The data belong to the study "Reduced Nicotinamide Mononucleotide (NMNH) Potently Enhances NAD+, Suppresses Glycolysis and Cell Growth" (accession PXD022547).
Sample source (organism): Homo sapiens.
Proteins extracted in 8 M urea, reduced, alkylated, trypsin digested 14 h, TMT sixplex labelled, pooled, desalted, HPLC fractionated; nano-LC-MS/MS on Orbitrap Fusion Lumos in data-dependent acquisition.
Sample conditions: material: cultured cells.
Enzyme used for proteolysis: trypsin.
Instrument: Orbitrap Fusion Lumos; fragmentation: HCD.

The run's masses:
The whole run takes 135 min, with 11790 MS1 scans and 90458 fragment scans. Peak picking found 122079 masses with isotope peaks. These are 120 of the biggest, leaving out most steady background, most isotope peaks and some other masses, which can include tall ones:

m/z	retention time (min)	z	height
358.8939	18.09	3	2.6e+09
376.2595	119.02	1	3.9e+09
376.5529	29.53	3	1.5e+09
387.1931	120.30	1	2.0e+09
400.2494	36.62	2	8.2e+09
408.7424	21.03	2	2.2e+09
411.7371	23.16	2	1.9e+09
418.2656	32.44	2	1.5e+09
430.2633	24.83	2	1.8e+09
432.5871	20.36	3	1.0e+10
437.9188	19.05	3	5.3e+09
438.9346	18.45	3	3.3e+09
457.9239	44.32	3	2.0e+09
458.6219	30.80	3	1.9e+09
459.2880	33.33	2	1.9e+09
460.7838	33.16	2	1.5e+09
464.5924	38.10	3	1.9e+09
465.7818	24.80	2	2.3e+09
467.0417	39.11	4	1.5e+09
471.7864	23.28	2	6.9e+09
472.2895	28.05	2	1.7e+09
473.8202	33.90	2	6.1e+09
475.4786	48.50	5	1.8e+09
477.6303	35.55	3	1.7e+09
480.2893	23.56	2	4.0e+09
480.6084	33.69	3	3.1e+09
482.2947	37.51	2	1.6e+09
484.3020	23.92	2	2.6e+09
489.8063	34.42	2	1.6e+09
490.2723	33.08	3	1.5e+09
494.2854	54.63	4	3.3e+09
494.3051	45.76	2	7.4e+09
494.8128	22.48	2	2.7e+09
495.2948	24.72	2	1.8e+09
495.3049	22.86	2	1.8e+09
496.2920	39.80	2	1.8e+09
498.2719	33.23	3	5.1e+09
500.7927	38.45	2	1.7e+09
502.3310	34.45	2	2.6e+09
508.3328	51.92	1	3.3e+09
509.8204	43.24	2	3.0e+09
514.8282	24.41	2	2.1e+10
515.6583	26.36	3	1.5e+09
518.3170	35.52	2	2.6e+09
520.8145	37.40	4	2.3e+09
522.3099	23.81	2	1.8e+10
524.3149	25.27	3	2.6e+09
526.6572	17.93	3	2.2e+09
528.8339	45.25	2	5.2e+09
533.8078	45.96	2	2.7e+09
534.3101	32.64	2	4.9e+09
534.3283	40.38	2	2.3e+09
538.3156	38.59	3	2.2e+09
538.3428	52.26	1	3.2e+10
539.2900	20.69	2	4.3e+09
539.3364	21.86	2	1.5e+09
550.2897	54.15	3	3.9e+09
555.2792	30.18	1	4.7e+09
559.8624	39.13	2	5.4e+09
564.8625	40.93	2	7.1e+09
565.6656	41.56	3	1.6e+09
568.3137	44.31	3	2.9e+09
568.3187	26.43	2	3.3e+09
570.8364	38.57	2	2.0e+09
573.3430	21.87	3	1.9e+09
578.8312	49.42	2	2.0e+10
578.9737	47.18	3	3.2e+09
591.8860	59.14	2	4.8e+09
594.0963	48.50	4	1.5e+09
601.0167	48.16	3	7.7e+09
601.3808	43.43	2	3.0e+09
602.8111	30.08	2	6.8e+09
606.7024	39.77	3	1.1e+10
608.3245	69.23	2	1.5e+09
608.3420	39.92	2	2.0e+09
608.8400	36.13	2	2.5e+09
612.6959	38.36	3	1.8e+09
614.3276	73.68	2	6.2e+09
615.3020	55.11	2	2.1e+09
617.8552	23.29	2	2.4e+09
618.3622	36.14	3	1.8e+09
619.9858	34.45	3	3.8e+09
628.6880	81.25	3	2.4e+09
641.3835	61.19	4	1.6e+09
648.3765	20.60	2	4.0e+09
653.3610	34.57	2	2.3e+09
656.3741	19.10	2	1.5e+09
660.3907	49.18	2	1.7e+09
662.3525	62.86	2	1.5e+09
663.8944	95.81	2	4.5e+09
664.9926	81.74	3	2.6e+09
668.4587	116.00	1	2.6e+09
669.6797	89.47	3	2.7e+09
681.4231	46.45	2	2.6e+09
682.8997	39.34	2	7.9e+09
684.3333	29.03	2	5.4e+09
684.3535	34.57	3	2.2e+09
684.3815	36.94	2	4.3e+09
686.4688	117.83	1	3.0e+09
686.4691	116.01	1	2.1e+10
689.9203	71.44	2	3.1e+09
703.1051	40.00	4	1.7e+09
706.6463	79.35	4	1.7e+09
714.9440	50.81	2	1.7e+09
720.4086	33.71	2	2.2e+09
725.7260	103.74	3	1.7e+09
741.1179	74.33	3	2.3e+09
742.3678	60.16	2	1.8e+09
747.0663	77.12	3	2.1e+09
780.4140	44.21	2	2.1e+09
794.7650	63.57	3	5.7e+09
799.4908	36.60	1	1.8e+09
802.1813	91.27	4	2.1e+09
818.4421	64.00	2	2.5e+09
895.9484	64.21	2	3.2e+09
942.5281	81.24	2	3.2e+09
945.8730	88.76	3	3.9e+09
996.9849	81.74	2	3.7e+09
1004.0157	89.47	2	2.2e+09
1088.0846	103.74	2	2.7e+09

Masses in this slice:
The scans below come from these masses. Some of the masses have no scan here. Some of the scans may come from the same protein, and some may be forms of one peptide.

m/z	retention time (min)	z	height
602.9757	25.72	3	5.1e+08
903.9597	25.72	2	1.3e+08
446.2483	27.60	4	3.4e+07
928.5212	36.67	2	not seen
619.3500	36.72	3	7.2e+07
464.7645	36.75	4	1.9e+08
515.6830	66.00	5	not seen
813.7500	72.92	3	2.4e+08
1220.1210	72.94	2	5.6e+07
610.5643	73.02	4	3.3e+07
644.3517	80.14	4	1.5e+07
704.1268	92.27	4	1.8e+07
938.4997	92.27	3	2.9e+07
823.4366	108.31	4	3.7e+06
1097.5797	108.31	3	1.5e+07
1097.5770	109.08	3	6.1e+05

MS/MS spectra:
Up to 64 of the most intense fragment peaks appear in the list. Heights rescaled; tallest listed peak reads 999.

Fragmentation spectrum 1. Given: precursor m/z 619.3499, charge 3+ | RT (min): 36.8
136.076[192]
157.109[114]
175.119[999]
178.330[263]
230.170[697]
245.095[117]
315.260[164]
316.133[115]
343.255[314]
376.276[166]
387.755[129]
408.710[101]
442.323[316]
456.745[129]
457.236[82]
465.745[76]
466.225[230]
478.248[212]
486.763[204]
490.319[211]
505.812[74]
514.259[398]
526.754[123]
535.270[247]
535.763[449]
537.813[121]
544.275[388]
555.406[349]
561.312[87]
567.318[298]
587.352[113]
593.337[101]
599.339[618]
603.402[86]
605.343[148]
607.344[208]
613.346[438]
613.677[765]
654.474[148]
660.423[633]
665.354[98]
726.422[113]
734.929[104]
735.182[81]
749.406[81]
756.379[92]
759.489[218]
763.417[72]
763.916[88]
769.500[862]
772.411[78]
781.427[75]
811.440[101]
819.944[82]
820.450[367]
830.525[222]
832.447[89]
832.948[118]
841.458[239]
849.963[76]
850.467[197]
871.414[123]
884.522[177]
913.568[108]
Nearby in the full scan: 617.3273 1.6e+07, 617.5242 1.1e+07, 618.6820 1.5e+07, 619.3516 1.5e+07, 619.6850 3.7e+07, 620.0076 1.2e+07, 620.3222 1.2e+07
Fragment ions: {"y1-H2O": 157.109, "y1": 175.119, "cleaved tag": 230.170, "a1": 315.260, "b1": 343.255, "y6 2+": 408.710, "b2": 442.323, "y7-NH3 2+": 478.248, "y7 2+": 486.763, "y8-H2O 2+": 535.270, "y8-NH3 2+": 535.763, "y8 2+": 544.275, "b3": 555.406, "precursor-H2O 3+": 613.346, "precursor-NH3 3+": 613.677, "b4": 654.474, "b9 2+": 665.354, "b11 2+": 763.417, "b11 2+ 13C": 763.916, "b5": 769.500, "b12-NH3 2+": 832.948, "b6": 884.522}
What it could be: {"(+229.16)-IVLVDDREC(+57.02)PVRR": "99%"}

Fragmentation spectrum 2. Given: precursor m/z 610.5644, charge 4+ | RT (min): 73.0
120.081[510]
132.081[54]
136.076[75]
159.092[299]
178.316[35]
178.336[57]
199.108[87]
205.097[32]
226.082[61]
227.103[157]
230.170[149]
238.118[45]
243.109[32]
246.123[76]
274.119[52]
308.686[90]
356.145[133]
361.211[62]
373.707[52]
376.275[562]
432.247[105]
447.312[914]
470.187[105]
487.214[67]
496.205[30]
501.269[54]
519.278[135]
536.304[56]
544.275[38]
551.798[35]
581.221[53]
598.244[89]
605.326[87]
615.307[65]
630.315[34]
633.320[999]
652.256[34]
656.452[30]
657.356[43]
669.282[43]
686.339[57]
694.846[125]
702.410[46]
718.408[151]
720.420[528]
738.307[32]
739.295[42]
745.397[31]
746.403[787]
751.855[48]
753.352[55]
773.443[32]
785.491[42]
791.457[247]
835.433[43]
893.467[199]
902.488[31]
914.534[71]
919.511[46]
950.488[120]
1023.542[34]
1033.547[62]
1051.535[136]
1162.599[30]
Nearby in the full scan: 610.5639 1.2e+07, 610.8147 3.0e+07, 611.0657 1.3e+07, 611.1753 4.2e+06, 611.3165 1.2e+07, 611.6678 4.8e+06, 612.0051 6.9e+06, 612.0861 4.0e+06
Fragment ions: {"Imm-F": 120.081, "Imm-W": 159.092, "TP internal": 199.108, "FG internal": 205.097, "PE internal": 227.103, "cleaved tag": 230.170, "NQ internal": 243.109, "SW-CO internal": 246.123, "SW internal": 274.119, "y3-NH3 2+": 308.686, "PEE internal": 356.145, "b1": 361.211, "y1": 376.275, "b2": 432.247, "y2": 447.312, "PEEN internal": 470.187, "b3-H2O": 501.269, "b3": 519.278, "PEENQ internal": 598.244, "a4": 605.326, "b4-H2O": 615.307, "b4": 633.320, "PEENQA internal": 669.282, "y10-NH3 2+": 686.339, "y10 2+": 694.846, "y4-H2O": 702.410, "a5": 718.408, "y4": 720.420, "b5": 746.403, "y5-H2O": 773.443, "y5": 791.457, "b6": 893.467, "y6-NH3": 902.488, "y6": 919.511, "b7": 950.488, "a8": 1023.542, "y7": 1033.547, "b8": 1051.535, "y8": 1162.599}
What it could be: {"(+229.16)-MASNIFGTPEENQASWAK(+229.16)": "99%"}

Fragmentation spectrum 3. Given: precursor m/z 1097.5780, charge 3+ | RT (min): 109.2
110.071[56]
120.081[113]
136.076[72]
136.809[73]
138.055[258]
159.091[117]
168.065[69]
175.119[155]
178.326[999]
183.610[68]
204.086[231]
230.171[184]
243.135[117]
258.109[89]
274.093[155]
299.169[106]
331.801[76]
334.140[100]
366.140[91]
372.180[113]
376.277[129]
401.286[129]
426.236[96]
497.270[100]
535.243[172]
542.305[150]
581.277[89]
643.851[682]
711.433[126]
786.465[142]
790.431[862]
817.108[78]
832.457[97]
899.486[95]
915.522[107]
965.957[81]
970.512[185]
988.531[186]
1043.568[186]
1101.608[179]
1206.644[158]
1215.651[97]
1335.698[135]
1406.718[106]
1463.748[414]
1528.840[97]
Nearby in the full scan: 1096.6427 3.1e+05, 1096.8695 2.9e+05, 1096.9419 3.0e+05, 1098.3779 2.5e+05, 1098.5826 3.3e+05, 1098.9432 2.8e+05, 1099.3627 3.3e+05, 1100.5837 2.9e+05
Fragment ions: {"Imm-F": 120.081, "Imm-Y": 136.076, "Imm-W": 159.091, "y1": 175.119, "cleaved tag": 230.171, "LE internal": 243.135, "QE internal": 258.109, "QLG internal": 299.169, "y3": 401.286, "PTLN internal": 426.236, "PTLNA internal": 497.270, "b5": 790.431, "y8": 915.522, "b7-H2O": 970.512, "b7": 988.531, "y9": 1043.568, "b8": 1101.608, "y10": 1206.644, "b9": 1215.651, "y11": 1335.698, "y12": 1406.718, "y13": 1463.748, "b12": 1528.840}
What it could be: {"(+229.16)-FQLGDPTLNALEIWGAEYQESNALLLR": "99%"}

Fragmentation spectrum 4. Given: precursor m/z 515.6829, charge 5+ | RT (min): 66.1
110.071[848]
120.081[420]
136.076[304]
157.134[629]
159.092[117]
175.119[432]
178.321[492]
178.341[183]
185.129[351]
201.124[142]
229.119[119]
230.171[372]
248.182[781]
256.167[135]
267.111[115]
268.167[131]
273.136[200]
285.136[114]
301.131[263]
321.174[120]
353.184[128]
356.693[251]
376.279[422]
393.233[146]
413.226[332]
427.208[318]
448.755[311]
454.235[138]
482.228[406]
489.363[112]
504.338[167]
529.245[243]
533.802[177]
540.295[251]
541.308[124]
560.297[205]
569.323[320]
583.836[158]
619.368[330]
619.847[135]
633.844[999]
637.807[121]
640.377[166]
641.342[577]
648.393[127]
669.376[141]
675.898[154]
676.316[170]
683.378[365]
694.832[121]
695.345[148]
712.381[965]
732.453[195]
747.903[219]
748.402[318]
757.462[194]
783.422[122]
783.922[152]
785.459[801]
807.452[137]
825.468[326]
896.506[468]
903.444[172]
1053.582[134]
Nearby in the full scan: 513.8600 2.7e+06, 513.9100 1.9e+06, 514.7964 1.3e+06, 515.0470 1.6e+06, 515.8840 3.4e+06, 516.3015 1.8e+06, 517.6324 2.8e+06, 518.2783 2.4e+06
Fragment ions: {"Imm-H": 110.071, "Imm-F": 120.081, "AI-CO internal": 157.134, "y1": 175.119, "AI internal": 185.129, "EV-CO internal": 201.124, "EV internal": 229.119, "cleaved tag": 230.171, "AIA internal": 256.167, "y5 2+": 321.174, "PPSA internal": 353.184, "y6 2+": 356.693, "b5 2+": 393.233, "y3": 427.208, "y8 2+": 448.755, "PPSAE internal": 482.228, "b8 2+": 533.802, "y4": 540.295, "b9 2+": 569.323, "b10 2+": 633.844, "y5": 641.342, "b4": 648.393, "b11 2+": 683.378, "y6-NH3": 695.345, "y6": 712.381, "b12 2+": 747.903, "b12 2+ 13C": 748.402, "a5": 757.462, "b13 2+": 783.422, "b13 2+ 13C": 783.922, "b5": 785.459, "y7-H2O": 807.452, "y7": 825.468, "y8": 896.506}
What it could be: {"(+229.16)-LSFAHPPSAEVEAIALATLHDR": "99%"}

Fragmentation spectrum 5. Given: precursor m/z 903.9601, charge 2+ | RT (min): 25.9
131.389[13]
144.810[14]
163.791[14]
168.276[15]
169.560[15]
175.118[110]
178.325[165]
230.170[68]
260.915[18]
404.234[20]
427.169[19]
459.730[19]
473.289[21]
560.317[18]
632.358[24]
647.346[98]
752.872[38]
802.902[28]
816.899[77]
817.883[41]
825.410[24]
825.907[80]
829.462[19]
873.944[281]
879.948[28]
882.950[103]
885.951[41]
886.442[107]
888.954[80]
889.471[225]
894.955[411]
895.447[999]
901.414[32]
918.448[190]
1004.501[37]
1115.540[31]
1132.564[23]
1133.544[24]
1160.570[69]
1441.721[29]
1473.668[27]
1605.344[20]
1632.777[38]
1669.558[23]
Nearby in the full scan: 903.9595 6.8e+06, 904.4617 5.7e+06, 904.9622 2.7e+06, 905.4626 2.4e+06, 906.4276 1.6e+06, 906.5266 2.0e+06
Fragment ions: {"y1": 175.118, "cleaved tag": 230.170, "b2": 404.234, "b7 2+": 459.730, "y4": 473.289, "y5": 560.317, "y6": 647.346, "b13 2+": 752.872, "b14 2+": 816.899, "y8": 889.471, "precursor-H2O 2+": 894.955, "precursor-NH3 2+": 895.447, "b7-NH3": 901.414, "b7": 918.448, "y9": 1004.501, "y10-H2O": 1115.540, "y10": 1133.544, "b9": 1160.570, "y14-NH3": 1473.668, "b14": 1632.777}
What it could be: {"(+229.16)-SSGGREDLESSGLQR": "99%"}

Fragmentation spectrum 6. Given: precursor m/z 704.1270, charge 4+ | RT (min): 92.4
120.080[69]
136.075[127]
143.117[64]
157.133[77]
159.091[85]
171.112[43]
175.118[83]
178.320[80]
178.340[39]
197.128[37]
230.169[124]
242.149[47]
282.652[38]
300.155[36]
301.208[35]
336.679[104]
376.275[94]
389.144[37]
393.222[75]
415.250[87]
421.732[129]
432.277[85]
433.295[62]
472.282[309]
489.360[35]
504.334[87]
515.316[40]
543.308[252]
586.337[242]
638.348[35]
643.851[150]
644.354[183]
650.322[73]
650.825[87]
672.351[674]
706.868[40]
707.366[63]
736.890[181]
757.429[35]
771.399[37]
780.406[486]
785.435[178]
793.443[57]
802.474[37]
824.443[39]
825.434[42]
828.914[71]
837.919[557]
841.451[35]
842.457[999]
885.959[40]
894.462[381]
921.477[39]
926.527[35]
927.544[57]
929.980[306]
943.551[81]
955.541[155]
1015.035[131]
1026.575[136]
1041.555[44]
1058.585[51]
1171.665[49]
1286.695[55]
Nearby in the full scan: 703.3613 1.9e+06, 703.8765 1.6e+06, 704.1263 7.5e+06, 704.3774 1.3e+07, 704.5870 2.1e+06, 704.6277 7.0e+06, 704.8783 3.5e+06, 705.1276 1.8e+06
Fragment ions: {"Imm-F": 120.080, "Imm-Y": 136.075, "LG-CO internal": 143.117, "Imm-W": 159.091, "LG internal": 171.112, "y1": 175.118, "cleaved tag": 230.169, "GLA internal": 242.149, "ELG internal": 300.155, "b1": 301.208, "DSW internal": 389.144, "b2": 415.250, "y5 2+": 472.282, "a3": 515.316, "b3": 543.308, "y7 2+": 586.337, "y8 2+": 643.851, "a4": 644.354, "b4": 672.351, "y9 2+": 736.890, "y10-H2O 2+": 771.399, "y10 2+": 780.406, "b5": 785.435, "b6-H2O": 824.443, "b6-NH3": 825.434, "y11-H2O 2+": 828.914, "y11 2+": 837.919, "b6": 842.457, "y12 2+": 894.462, "y5-NH3": 926.527, "a7": 927.544, "y13 2+": 929.980, "y5": 943.551, "b7": 955.541, "y15 2+": 1015.035, "b8": 1026.575, "y6-NH3": 1041.555, "y6": 1058.585, "y7": 1171.665, "y8": 1286.695}
What it could be: {"(+229.16)-ANQELGLALDSWDLDFYTK(+229.16)R": "99%"}

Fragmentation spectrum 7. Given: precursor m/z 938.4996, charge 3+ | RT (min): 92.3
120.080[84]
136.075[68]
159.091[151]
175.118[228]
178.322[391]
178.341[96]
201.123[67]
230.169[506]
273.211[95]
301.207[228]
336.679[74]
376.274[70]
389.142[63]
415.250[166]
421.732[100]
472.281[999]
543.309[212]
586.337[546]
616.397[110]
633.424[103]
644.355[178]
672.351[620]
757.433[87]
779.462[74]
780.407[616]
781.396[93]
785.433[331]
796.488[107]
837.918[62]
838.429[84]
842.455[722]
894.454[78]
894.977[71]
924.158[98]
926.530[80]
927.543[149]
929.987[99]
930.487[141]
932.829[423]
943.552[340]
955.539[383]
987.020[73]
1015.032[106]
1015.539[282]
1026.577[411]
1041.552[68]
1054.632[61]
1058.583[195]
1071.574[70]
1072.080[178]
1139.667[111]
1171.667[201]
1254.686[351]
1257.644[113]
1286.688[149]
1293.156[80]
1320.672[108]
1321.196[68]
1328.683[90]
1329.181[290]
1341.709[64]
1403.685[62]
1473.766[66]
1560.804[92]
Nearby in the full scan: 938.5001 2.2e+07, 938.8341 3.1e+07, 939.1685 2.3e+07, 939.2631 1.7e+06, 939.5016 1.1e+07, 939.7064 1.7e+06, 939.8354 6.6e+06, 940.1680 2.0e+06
The same neutral mass as scan 6, in a different charge state and at about the same time. Shared peaks include scan 6's y7, y7 2+, y8, y10 2+, y11 2+, y12 2+, y13 2+ and y15 2+.
Fragment ions: {"Imm-F": 120.080, "Imm-Y": 136.075, "Imm-W": 159.091, "y1": 175.118, "cleaved tag": 230.169, "a1": 273.211, "b1": 301.207, "b2": 415.250, "y5 2+": 472.281, "b3": 543.309, "y7 2+": 586.337, "y3-NH3": 616.397, "y3": 633.424, "a4": 644.355, "b4": 672.351, "y4-NH3": 779.462, "y10 2+": 780.407, "b5": 785.433, "y4": 796.488, "y11 2+": 837.918, "y19 3+": 838.429, "b6": 842.455, "y12 2+": 894.454, "y5-NH3": 926.530, "a7": 927.543, "y13 2+": 929.987, "y13 2+ 13C": 930.487, "precursor-NH3 3+": 932.829, "y5": 943.552, "b7": 955.539, "y15 2+": 1015.032, "b8": 1026.577, "y6-NH3": 1041.552, "y6": 1058.583, "y16 2+": 1071.574, "y16 2+ 13C": 1072.080, "b9": 1139.667, "y7": 1171.667, "b10": 1254.686, "y8": 1286.688, "b11": 1341.709}
What it could be: {"(+229.16)-ANQELGLALDSWDLDFYTK(+229.16)R": "99%"}

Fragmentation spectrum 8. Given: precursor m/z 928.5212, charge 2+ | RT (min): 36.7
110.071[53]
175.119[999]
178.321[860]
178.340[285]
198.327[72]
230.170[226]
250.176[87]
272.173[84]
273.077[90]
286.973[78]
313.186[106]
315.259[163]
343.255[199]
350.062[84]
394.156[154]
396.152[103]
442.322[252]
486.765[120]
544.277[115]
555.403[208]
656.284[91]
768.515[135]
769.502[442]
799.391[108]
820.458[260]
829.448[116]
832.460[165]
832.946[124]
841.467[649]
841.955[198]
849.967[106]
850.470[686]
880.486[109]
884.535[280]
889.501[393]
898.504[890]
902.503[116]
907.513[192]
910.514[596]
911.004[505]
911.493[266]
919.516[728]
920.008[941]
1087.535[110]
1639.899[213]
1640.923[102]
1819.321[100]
The same neutral mass as scan 1, in a different charge state and at about the same time. Recurring here: scan 1's b1, b2, b3, b5, b6, y1, y7 2+ and y8 2+.
Fragment ions: {"y1": 175.119, "cleaved tag": 230.170, "a1": 315.259, "b1": 343.255, "b2": 442.322, "y7 2+": 486.765, "y8 2+": 544.277, "b3": 555.403, "b5": 769.502, "y6-NH3": 799.391, "b12-H2O 2+": 832.460, "b12-NH3 2+": 832.946, "b12 2+": 841.467, "b6": 884.535, "precursor-H2O 2+": 919.516, "precursor-NH3 2+": 920.008, "y8": 1087.535}
What it could be: {"(+229.16)-IVLVDDREC(+57.02)PVRR": "99%"}

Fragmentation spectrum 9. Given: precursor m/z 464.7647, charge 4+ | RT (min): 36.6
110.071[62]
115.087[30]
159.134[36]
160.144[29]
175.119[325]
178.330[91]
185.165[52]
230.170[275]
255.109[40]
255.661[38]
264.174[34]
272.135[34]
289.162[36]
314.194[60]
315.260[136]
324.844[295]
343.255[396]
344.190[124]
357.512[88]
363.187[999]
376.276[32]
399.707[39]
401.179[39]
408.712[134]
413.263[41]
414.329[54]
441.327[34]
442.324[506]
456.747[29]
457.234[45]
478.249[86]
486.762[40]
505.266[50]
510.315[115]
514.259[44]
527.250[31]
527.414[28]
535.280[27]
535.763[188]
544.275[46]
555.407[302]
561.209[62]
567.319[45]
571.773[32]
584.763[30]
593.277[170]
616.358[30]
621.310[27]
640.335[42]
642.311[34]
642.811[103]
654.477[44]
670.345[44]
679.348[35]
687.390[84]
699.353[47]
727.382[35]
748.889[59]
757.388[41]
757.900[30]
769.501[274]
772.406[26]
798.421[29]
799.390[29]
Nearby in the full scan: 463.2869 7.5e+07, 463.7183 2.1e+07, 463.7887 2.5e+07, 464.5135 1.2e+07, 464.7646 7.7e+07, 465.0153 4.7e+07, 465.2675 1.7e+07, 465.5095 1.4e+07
Same neutral mass as scan 1, at another charge and at about the same time. Shared peaks include scan 1's b2, b3, b4, b5, y1, y6 2+, y7 2+ and y8 2+.
Fragment ions: {"y1": 175.119, "cleaved tag": 230.170, "y4-NH3 2+": 255.661, "y4 2+": 264.174, "DR internal": 272.135, "y2-NH3": 314.194, "a1": 315.260, "y7 3+": 324.844, "b1": 343.255, "y5 2+": 344.190, "y8 3+": 363.187, "y6-H2O 2+": 399.707, "DRE internal": 401.179, "y6 2+": 408.712, "y3-NH3": 413.263, "a2": 414.329, "b2": 442.324, "y7-NH3 2+": 478.249, "y7 2+": 486.762, "y12 3+": 505.266, "y4-NH3": 510.315, "a3": 527.414, "y8-NH3 2+": 535.763, "y8 2+": 544.275, "b3": 555.407, "DREC(+57.02) internal": 561.209, "y9-NH3 2+": 593.277, "y10-H2O 2+": 642.311, "y10-NH3 2+": 642.811, "b4": 654.477, "y5-NH3": 670.345, "y11-NH3 2+": 699.353, "y12-NH3 2+": 748.889, "b5": 769.501, "y6-NH3": 799.390}
What it could be: {"(+229.16)-IVLVDDREC(+57.02)PVRR": "99%"}

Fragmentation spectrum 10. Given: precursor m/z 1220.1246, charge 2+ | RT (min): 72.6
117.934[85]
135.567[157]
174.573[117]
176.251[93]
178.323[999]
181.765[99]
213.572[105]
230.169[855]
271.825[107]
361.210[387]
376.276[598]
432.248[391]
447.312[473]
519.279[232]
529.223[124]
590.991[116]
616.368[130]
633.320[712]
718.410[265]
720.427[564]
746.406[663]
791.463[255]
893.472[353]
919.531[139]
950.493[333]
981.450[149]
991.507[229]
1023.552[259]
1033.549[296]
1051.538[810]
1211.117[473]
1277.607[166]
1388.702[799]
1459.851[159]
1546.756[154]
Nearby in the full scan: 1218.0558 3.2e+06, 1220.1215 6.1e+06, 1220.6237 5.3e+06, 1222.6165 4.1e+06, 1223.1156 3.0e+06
The same neutral mass as scan 2, at another charge and at about the same time. Shared peaks include that scan's b7, b8, y1, y2, y4, y5, y6 and y7.
Fragment ions: {"cleaved tag": 230.169, "b1": 361.210, "y1": 376.276, "b2": 432.248, "y2": 447.312, "b3": 519.279, "y3-NH3": 616.368, "b4": 633.320, "a5": 718.410, "y4": 720.427, "b5": 746.406, "y5": 791.463, "b6": 893.472, "y6": 919.531, "b7": 950.493, "a8": 1023.552, "y7": 1033.549, "b8": 1051.538, "precursor-H2O 2+": 1211.117, "y10": 1388.702, "y12": 1546.756}
What it could be: {"(+229.16)-MASNIFGTPEENQASWAK(+229.16)": "99%"}

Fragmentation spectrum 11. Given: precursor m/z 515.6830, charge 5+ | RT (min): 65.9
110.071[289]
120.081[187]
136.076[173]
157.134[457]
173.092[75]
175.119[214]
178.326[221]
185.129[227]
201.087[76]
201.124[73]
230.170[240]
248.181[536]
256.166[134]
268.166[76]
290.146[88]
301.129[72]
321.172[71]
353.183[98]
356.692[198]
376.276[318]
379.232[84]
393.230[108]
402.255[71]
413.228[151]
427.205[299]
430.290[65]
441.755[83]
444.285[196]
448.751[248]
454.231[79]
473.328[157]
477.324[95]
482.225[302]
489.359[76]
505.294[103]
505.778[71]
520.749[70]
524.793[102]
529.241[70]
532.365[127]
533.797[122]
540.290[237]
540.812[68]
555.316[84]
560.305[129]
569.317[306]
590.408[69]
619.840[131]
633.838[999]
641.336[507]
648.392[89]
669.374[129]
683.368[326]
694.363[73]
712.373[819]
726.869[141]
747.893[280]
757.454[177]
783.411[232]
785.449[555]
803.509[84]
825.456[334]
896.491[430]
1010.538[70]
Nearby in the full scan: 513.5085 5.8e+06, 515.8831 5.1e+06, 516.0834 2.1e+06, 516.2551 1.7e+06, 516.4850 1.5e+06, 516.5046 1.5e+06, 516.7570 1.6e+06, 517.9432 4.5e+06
Same precursor as scan 4 and at about the same time. Shared peaks include scan 4's y4, y5, y5 2+, y6, y6 2+, y7, y8 and y8 2+.
Fragment ions: {"Imm-H": 110.071, "Imm-F": 120.081, "AI-CO internal": 157.134, "AT internal": 173.092, "y1": 175.119, "AI internal": 185.129, "AE internal": 201.087, "cleaved tag": 230.170, "AIA internal": 256.166, "y2": 290.146, "y5 2+": 321.172, "PPSA internal": 353.183, "y6 2+": 356.692, "b5 2+": 393.230, "y7 2+": 413.228, "y3": 427.205, "b2": 430.290, "b6 2+": 441.755, "y8 2+": 448.751, "PPSAE internal": 482.225, "y9 2+": 505.294, "b8-H2O 2+": 524.793, "b8 2+": 533.797, "y4": 540.290, "y10 2+": 540.812, "b9 2+": 569.317, "b10 2+": 633.838, "y5": 641.336, "b4": 648.392, "b11 2+": 683.368, "y6-H2O": 694.363, "y6": 712.373, "b12 2+": 747.893, "a5": 757.454, "b13 2+": 783.411, "b5": 785.449, "y7": 825.456, "y8": 896.491}
What it could be: {"(+229.16)-LSFAHPPSAEVEAIALATLHDR": "99%"}

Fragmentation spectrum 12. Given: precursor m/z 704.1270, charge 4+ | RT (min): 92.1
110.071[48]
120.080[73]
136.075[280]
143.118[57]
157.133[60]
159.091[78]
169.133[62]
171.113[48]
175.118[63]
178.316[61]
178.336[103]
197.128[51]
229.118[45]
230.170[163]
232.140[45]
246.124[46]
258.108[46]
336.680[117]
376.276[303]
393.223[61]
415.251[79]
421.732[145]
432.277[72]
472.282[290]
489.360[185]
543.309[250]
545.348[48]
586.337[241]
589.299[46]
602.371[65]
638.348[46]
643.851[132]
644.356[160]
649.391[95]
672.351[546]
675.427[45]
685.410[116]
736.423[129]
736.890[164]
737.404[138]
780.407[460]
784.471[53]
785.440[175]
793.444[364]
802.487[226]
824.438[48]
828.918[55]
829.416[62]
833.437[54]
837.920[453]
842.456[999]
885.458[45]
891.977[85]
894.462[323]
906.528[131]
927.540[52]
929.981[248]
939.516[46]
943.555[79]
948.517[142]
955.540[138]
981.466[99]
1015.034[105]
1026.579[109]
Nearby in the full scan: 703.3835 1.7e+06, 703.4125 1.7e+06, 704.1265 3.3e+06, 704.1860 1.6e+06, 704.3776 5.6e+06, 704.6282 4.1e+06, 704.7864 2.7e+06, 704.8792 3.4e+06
The same precursor as scan 6 and at about the same time. Recurring here: scan 6's y7 2+, y8 2+, y9 2+, y10 2+, y11 2+, y12 2+, y13 2+ and y15 2+.
Fragment ions: {"Imm-F": 120.080, "Imm-Y": 136.075, "LG-CO internal": 143.118, "Imm-W": 159.091, "LG internal": 171.113, "y1": 175.118, "LD internal": 229.118, "cleaved tag": 230.170, "QE internal": 258.108, "b2": 415.251, "y5 2+": 472.282, "b3": 543.309, "y7 2+": 586.337, "y8 2+": 643.851, "a4": 644.356, "b4": 672.351, "y9 2+": 736.890, "y10 2+": 780.407, "b5": 785.440, "y11-H2O 2+": 828.918, "y11-H2O 2+ 13C": 829.416, "y11 2+": 837.920, "b6": 842.456, "y12-H2O 2+": 885.458, "y12 2+": 894.462, "y13 2+": 929.981, "y5": 943.555, "b7": 955.540, "y15 2+": 1015.034, "b8": 1026.579}
What it could be: {"(+229.16)-ANQELGLALDSWDLDFYTK(+229.16)R": "99%"}

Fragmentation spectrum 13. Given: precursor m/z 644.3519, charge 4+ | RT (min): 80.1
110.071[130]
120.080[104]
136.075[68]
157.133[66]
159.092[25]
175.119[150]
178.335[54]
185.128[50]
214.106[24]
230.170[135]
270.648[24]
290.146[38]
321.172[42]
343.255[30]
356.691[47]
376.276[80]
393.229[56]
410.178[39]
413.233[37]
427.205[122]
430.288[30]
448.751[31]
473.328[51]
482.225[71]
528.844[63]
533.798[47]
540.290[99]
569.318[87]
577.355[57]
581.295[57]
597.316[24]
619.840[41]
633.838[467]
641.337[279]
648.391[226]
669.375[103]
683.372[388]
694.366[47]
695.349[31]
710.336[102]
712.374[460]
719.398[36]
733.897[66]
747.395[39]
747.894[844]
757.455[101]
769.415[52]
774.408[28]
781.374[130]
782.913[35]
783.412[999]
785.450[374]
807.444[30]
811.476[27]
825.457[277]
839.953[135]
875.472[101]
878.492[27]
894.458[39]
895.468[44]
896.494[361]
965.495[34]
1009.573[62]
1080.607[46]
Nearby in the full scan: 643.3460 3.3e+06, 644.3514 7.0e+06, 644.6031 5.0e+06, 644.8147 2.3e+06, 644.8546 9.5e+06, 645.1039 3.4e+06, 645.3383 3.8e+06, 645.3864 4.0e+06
Same neutral mass as scan 11, at another charge, but 14 min later. The peaks in common include scan 11's y5, y5 2+, y6, y6 2+, y7, y7 2+, y8 and y8 2+.
Fragment ions: {"Imm-H": 110.071, "Imm-F": 120.080, "AI-CO internal": 157.133, "y1": 175.119, "AI internal": 185.128, "y3 2+": 214.106, "cleaved tag": 230.170, "y4 2+": 270.648, "y2": 290.146, "y5 2+": 321.172, "b1": 343.255, "y6 2+": 356.691, "b5 2+": 393.229, "y3-NH3": 410.178, "y7 2+": 413.233, "y3": 427.205, "b2": 430.288, "y8 2+": 448.751, "PPSAE internal": 482.225, "b8 2+": 533.798, "y4": 540.290, "b9 2+": 569.318, "b3": 577.355, "PPSAEV internal": 581.295, "y17 3+": 597.316, "b10 2+": 633.838, "y5": 641.337, "b4": 648.391, "b11 2+": 683.372, "y6-H2O": 694.366, "y6-NH3": 695.349, "y6": 712.374, "b12 2+": 747.894, "a5": 757.455, "b13-H2O 2+": 774.408, "b13 2+": 783.412, "b5": 785.450, "y7-H2O": 807.444, "y7": 825.457, "b14 2+": 839.953, "b15 2+": 875.472, "y8-H2O": 878.492, "y17 2+": 895.468, "y8": 896.494, "y9": 1009.573, "y10": 1080.607}
What it could be: {"(+229.16)-LSFAHPPSAEVEAIALATLHDR": "99%"}

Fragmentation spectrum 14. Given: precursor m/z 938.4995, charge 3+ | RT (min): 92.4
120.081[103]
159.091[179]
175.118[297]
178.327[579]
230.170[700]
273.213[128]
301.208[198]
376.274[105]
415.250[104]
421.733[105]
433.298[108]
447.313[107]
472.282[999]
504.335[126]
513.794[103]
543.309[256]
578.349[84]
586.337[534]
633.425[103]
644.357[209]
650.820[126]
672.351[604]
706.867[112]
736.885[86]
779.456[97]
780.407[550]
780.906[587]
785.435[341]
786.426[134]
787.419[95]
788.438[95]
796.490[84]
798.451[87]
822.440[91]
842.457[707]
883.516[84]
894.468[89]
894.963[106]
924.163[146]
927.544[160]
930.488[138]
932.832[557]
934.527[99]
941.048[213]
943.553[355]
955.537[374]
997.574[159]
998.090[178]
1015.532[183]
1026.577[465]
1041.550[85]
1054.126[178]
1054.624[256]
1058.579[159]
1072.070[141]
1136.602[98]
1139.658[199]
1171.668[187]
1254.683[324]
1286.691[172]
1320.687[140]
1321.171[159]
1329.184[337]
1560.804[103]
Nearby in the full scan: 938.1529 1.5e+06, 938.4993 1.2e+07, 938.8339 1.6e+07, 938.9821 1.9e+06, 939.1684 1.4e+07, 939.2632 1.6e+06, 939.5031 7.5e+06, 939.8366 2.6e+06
Same precursor as scan 7 and at about the same time. The peaks in common include that scan's y5, y5 2+, y6, y7, y7 2+, y8, y10 2+ and y12 2+.
Fragment ions: {"Imm-F": 120.081, "Imm-W": 159.091, "y1": 175.118, "cleaved tag": 230.170, "a1": 273.213, "b1": 301.208, "b2": 415.250, "y5 2+": 472.282, "b3": 543.309, "y7 2+": 586.337, "y3": 633.425, "a4": 644.357, "b4": 672.351, "y9 2+": 736.885, "y4-NH3": 779.456, "y10 2+": 780.407, "y10 2+ 13C": 780.906, "b5": 785.435, "y4": 796.490, "b6": 842.457, "y12 2+": 894.468, "y12 2+ 13C": 894.963, "a7": 927.544, "precursor-NH3 3+": 932.832, "y5": 943.553, "b7": 955.537, "b8": 1026.577, "y6-NH3": 1041.550, "y6": 1058.579, "b9": 1139.658, "y7": 1171.668, "b10": 1254.683, "y8": 1286.691}
What it could be: {"(+229.16)-ANQELGLALDSWDLDFYTK(+229.16)R": "99%"}

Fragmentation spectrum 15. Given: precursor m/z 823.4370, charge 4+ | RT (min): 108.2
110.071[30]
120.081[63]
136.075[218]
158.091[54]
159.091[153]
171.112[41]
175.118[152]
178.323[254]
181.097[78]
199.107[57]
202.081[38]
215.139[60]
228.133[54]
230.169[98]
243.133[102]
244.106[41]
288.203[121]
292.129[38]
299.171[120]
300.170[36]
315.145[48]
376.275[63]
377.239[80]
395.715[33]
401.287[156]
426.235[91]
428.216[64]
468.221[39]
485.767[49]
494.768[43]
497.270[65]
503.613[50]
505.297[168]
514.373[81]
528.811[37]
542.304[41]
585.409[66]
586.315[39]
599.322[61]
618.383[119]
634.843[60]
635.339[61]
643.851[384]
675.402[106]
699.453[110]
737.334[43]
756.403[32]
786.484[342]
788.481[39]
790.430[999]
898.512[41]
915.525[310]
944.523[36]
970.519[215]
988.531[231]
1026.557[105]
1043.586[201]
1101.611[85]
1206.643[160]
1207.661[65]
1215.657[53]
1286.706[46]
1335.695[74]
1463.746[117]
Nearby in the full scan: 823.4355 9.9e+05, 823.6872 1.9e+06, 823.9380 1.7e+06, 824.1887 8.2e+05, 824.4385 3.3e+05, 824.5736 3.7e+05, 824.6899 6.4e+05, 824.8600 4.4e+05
The same neutral mass as scan 3, at another charge. The peaks in common include that scan's b9, y1, y3, y8, y9, y10, y11 and y13.
Fragment ions: {"Imm-F": 120.081, "Imm-Y": 136.075, "y1-NH3": 158.091, "Imm-W": 159.091, "LG internal": 171.112, "y1": 175.118, "PT-H2O internal": 181.097, "PT internal": 199.107, "SN internal": 202.081, "TL internal": 215.139, "LN internal": 228.133, "cleaved tag": 230.169, "LE internal": 243.133, "WG internal": 244.106, "y2": 288.203, "YQ internal": 292.129, "QLG internal": 299.171, "IW internal": 300.170, "WGA internal": 315.145, "b1": 377.239, "y3": 401.287, "PTLN internal": 426.235, "NALE internal": 428.216, "PTLNA internal": 497.270, "b2": 505.297, "y4": 514.373, "y5": 585.409, "b3": 618.383, "b4": 675.402, "y6": 699.453, "y7": 786.484, "b5": 790.430, "y8": 915.525, "b7-H2O": 970.519, "b7": 988.531, "y9-NH3": 1026.557, "y9": 1043.586, "b8": 1101.611, "y10": 1206.643, "b9": 1215.657, "b10": 1286.706, "y11": 1335.695, "y13": 1463.746}
What it could be: {"(+229.16)-FQLGDPTLNALEIWGAEYQESNALLLR": "99%"}

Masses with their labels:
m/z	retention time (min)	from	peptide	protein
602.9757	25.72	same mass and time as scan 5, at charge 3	(+229.16)-SSGGREDLESSGLQR	JPT1
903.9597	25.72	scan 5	(+229.16)-SSGGREDLESSGLQR	JPT1
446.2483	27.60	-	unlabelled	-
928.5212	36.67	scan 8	(+229.16)-IVLVDDREC(+57.02)PVRR	PFAS
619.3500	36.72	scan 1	(+229.16)-IVLVDDREC(+57.02)PVRR	PFAS
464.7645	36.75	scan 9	(+229.16)-IVLVDDREC(+57.02)PVRR	PFAS
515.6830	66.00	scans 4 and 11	(+229.16)-LSFAHPPSAEVEAIALATLHDR	PFAS
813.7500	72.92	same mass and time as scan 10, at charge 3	(+229.16)-MASNIFGTPEENQASWAK(+229.16)	JPT1
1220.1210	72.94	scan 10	(+229.16)-MASNIFGTPEENQASWAK(+229.16)	JPT1
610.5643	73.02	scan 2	(+229.16)-MASNIFGTPEENQASWAK(+229.16)	JPT1
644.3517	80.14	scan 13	(+229.16)-LSFAHPPSAEVEAIALATLHDR	PFAS
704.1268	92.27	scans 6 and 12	(+229.16)-ANQELGLALDSWDLDFYTK(+229.16)R	PFAS
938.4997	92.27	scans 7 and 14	(+229.16)-ANQELGLALDSWDLDFYTK(+229.16)R	PFAS
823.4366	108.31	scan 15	(+229.16)-FQLGDPTLNALEIWGAEYQESNALLLR	PFAS
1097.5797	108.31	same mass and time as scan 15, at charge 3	(+229.16)-FQLGDPTLNALEIWGAEYQESNALLLR	PFAS
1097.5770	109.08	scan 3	(+229.16)-FQLGDPTLNALEIWGAEYQESNALLLR	PFAS

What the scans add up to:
- Scans 1, 3, 4, 6, 7, 8, 9, 11, 12, 13, 14 and 15: 4 peptides of Phosphoribosylformylglycinamidine synthase (PFAS, O15067). These scans cover residues 127-148, 187-206, 542-568 and 598-610 of its 1338 residues.
- Scans 2, 5 and 10: 2 peptides of Jupiter microtubule associated homolog 1 (JPT1, Q9UK76). These scans cover residues 47-64 and 70-84 of its 154 residues.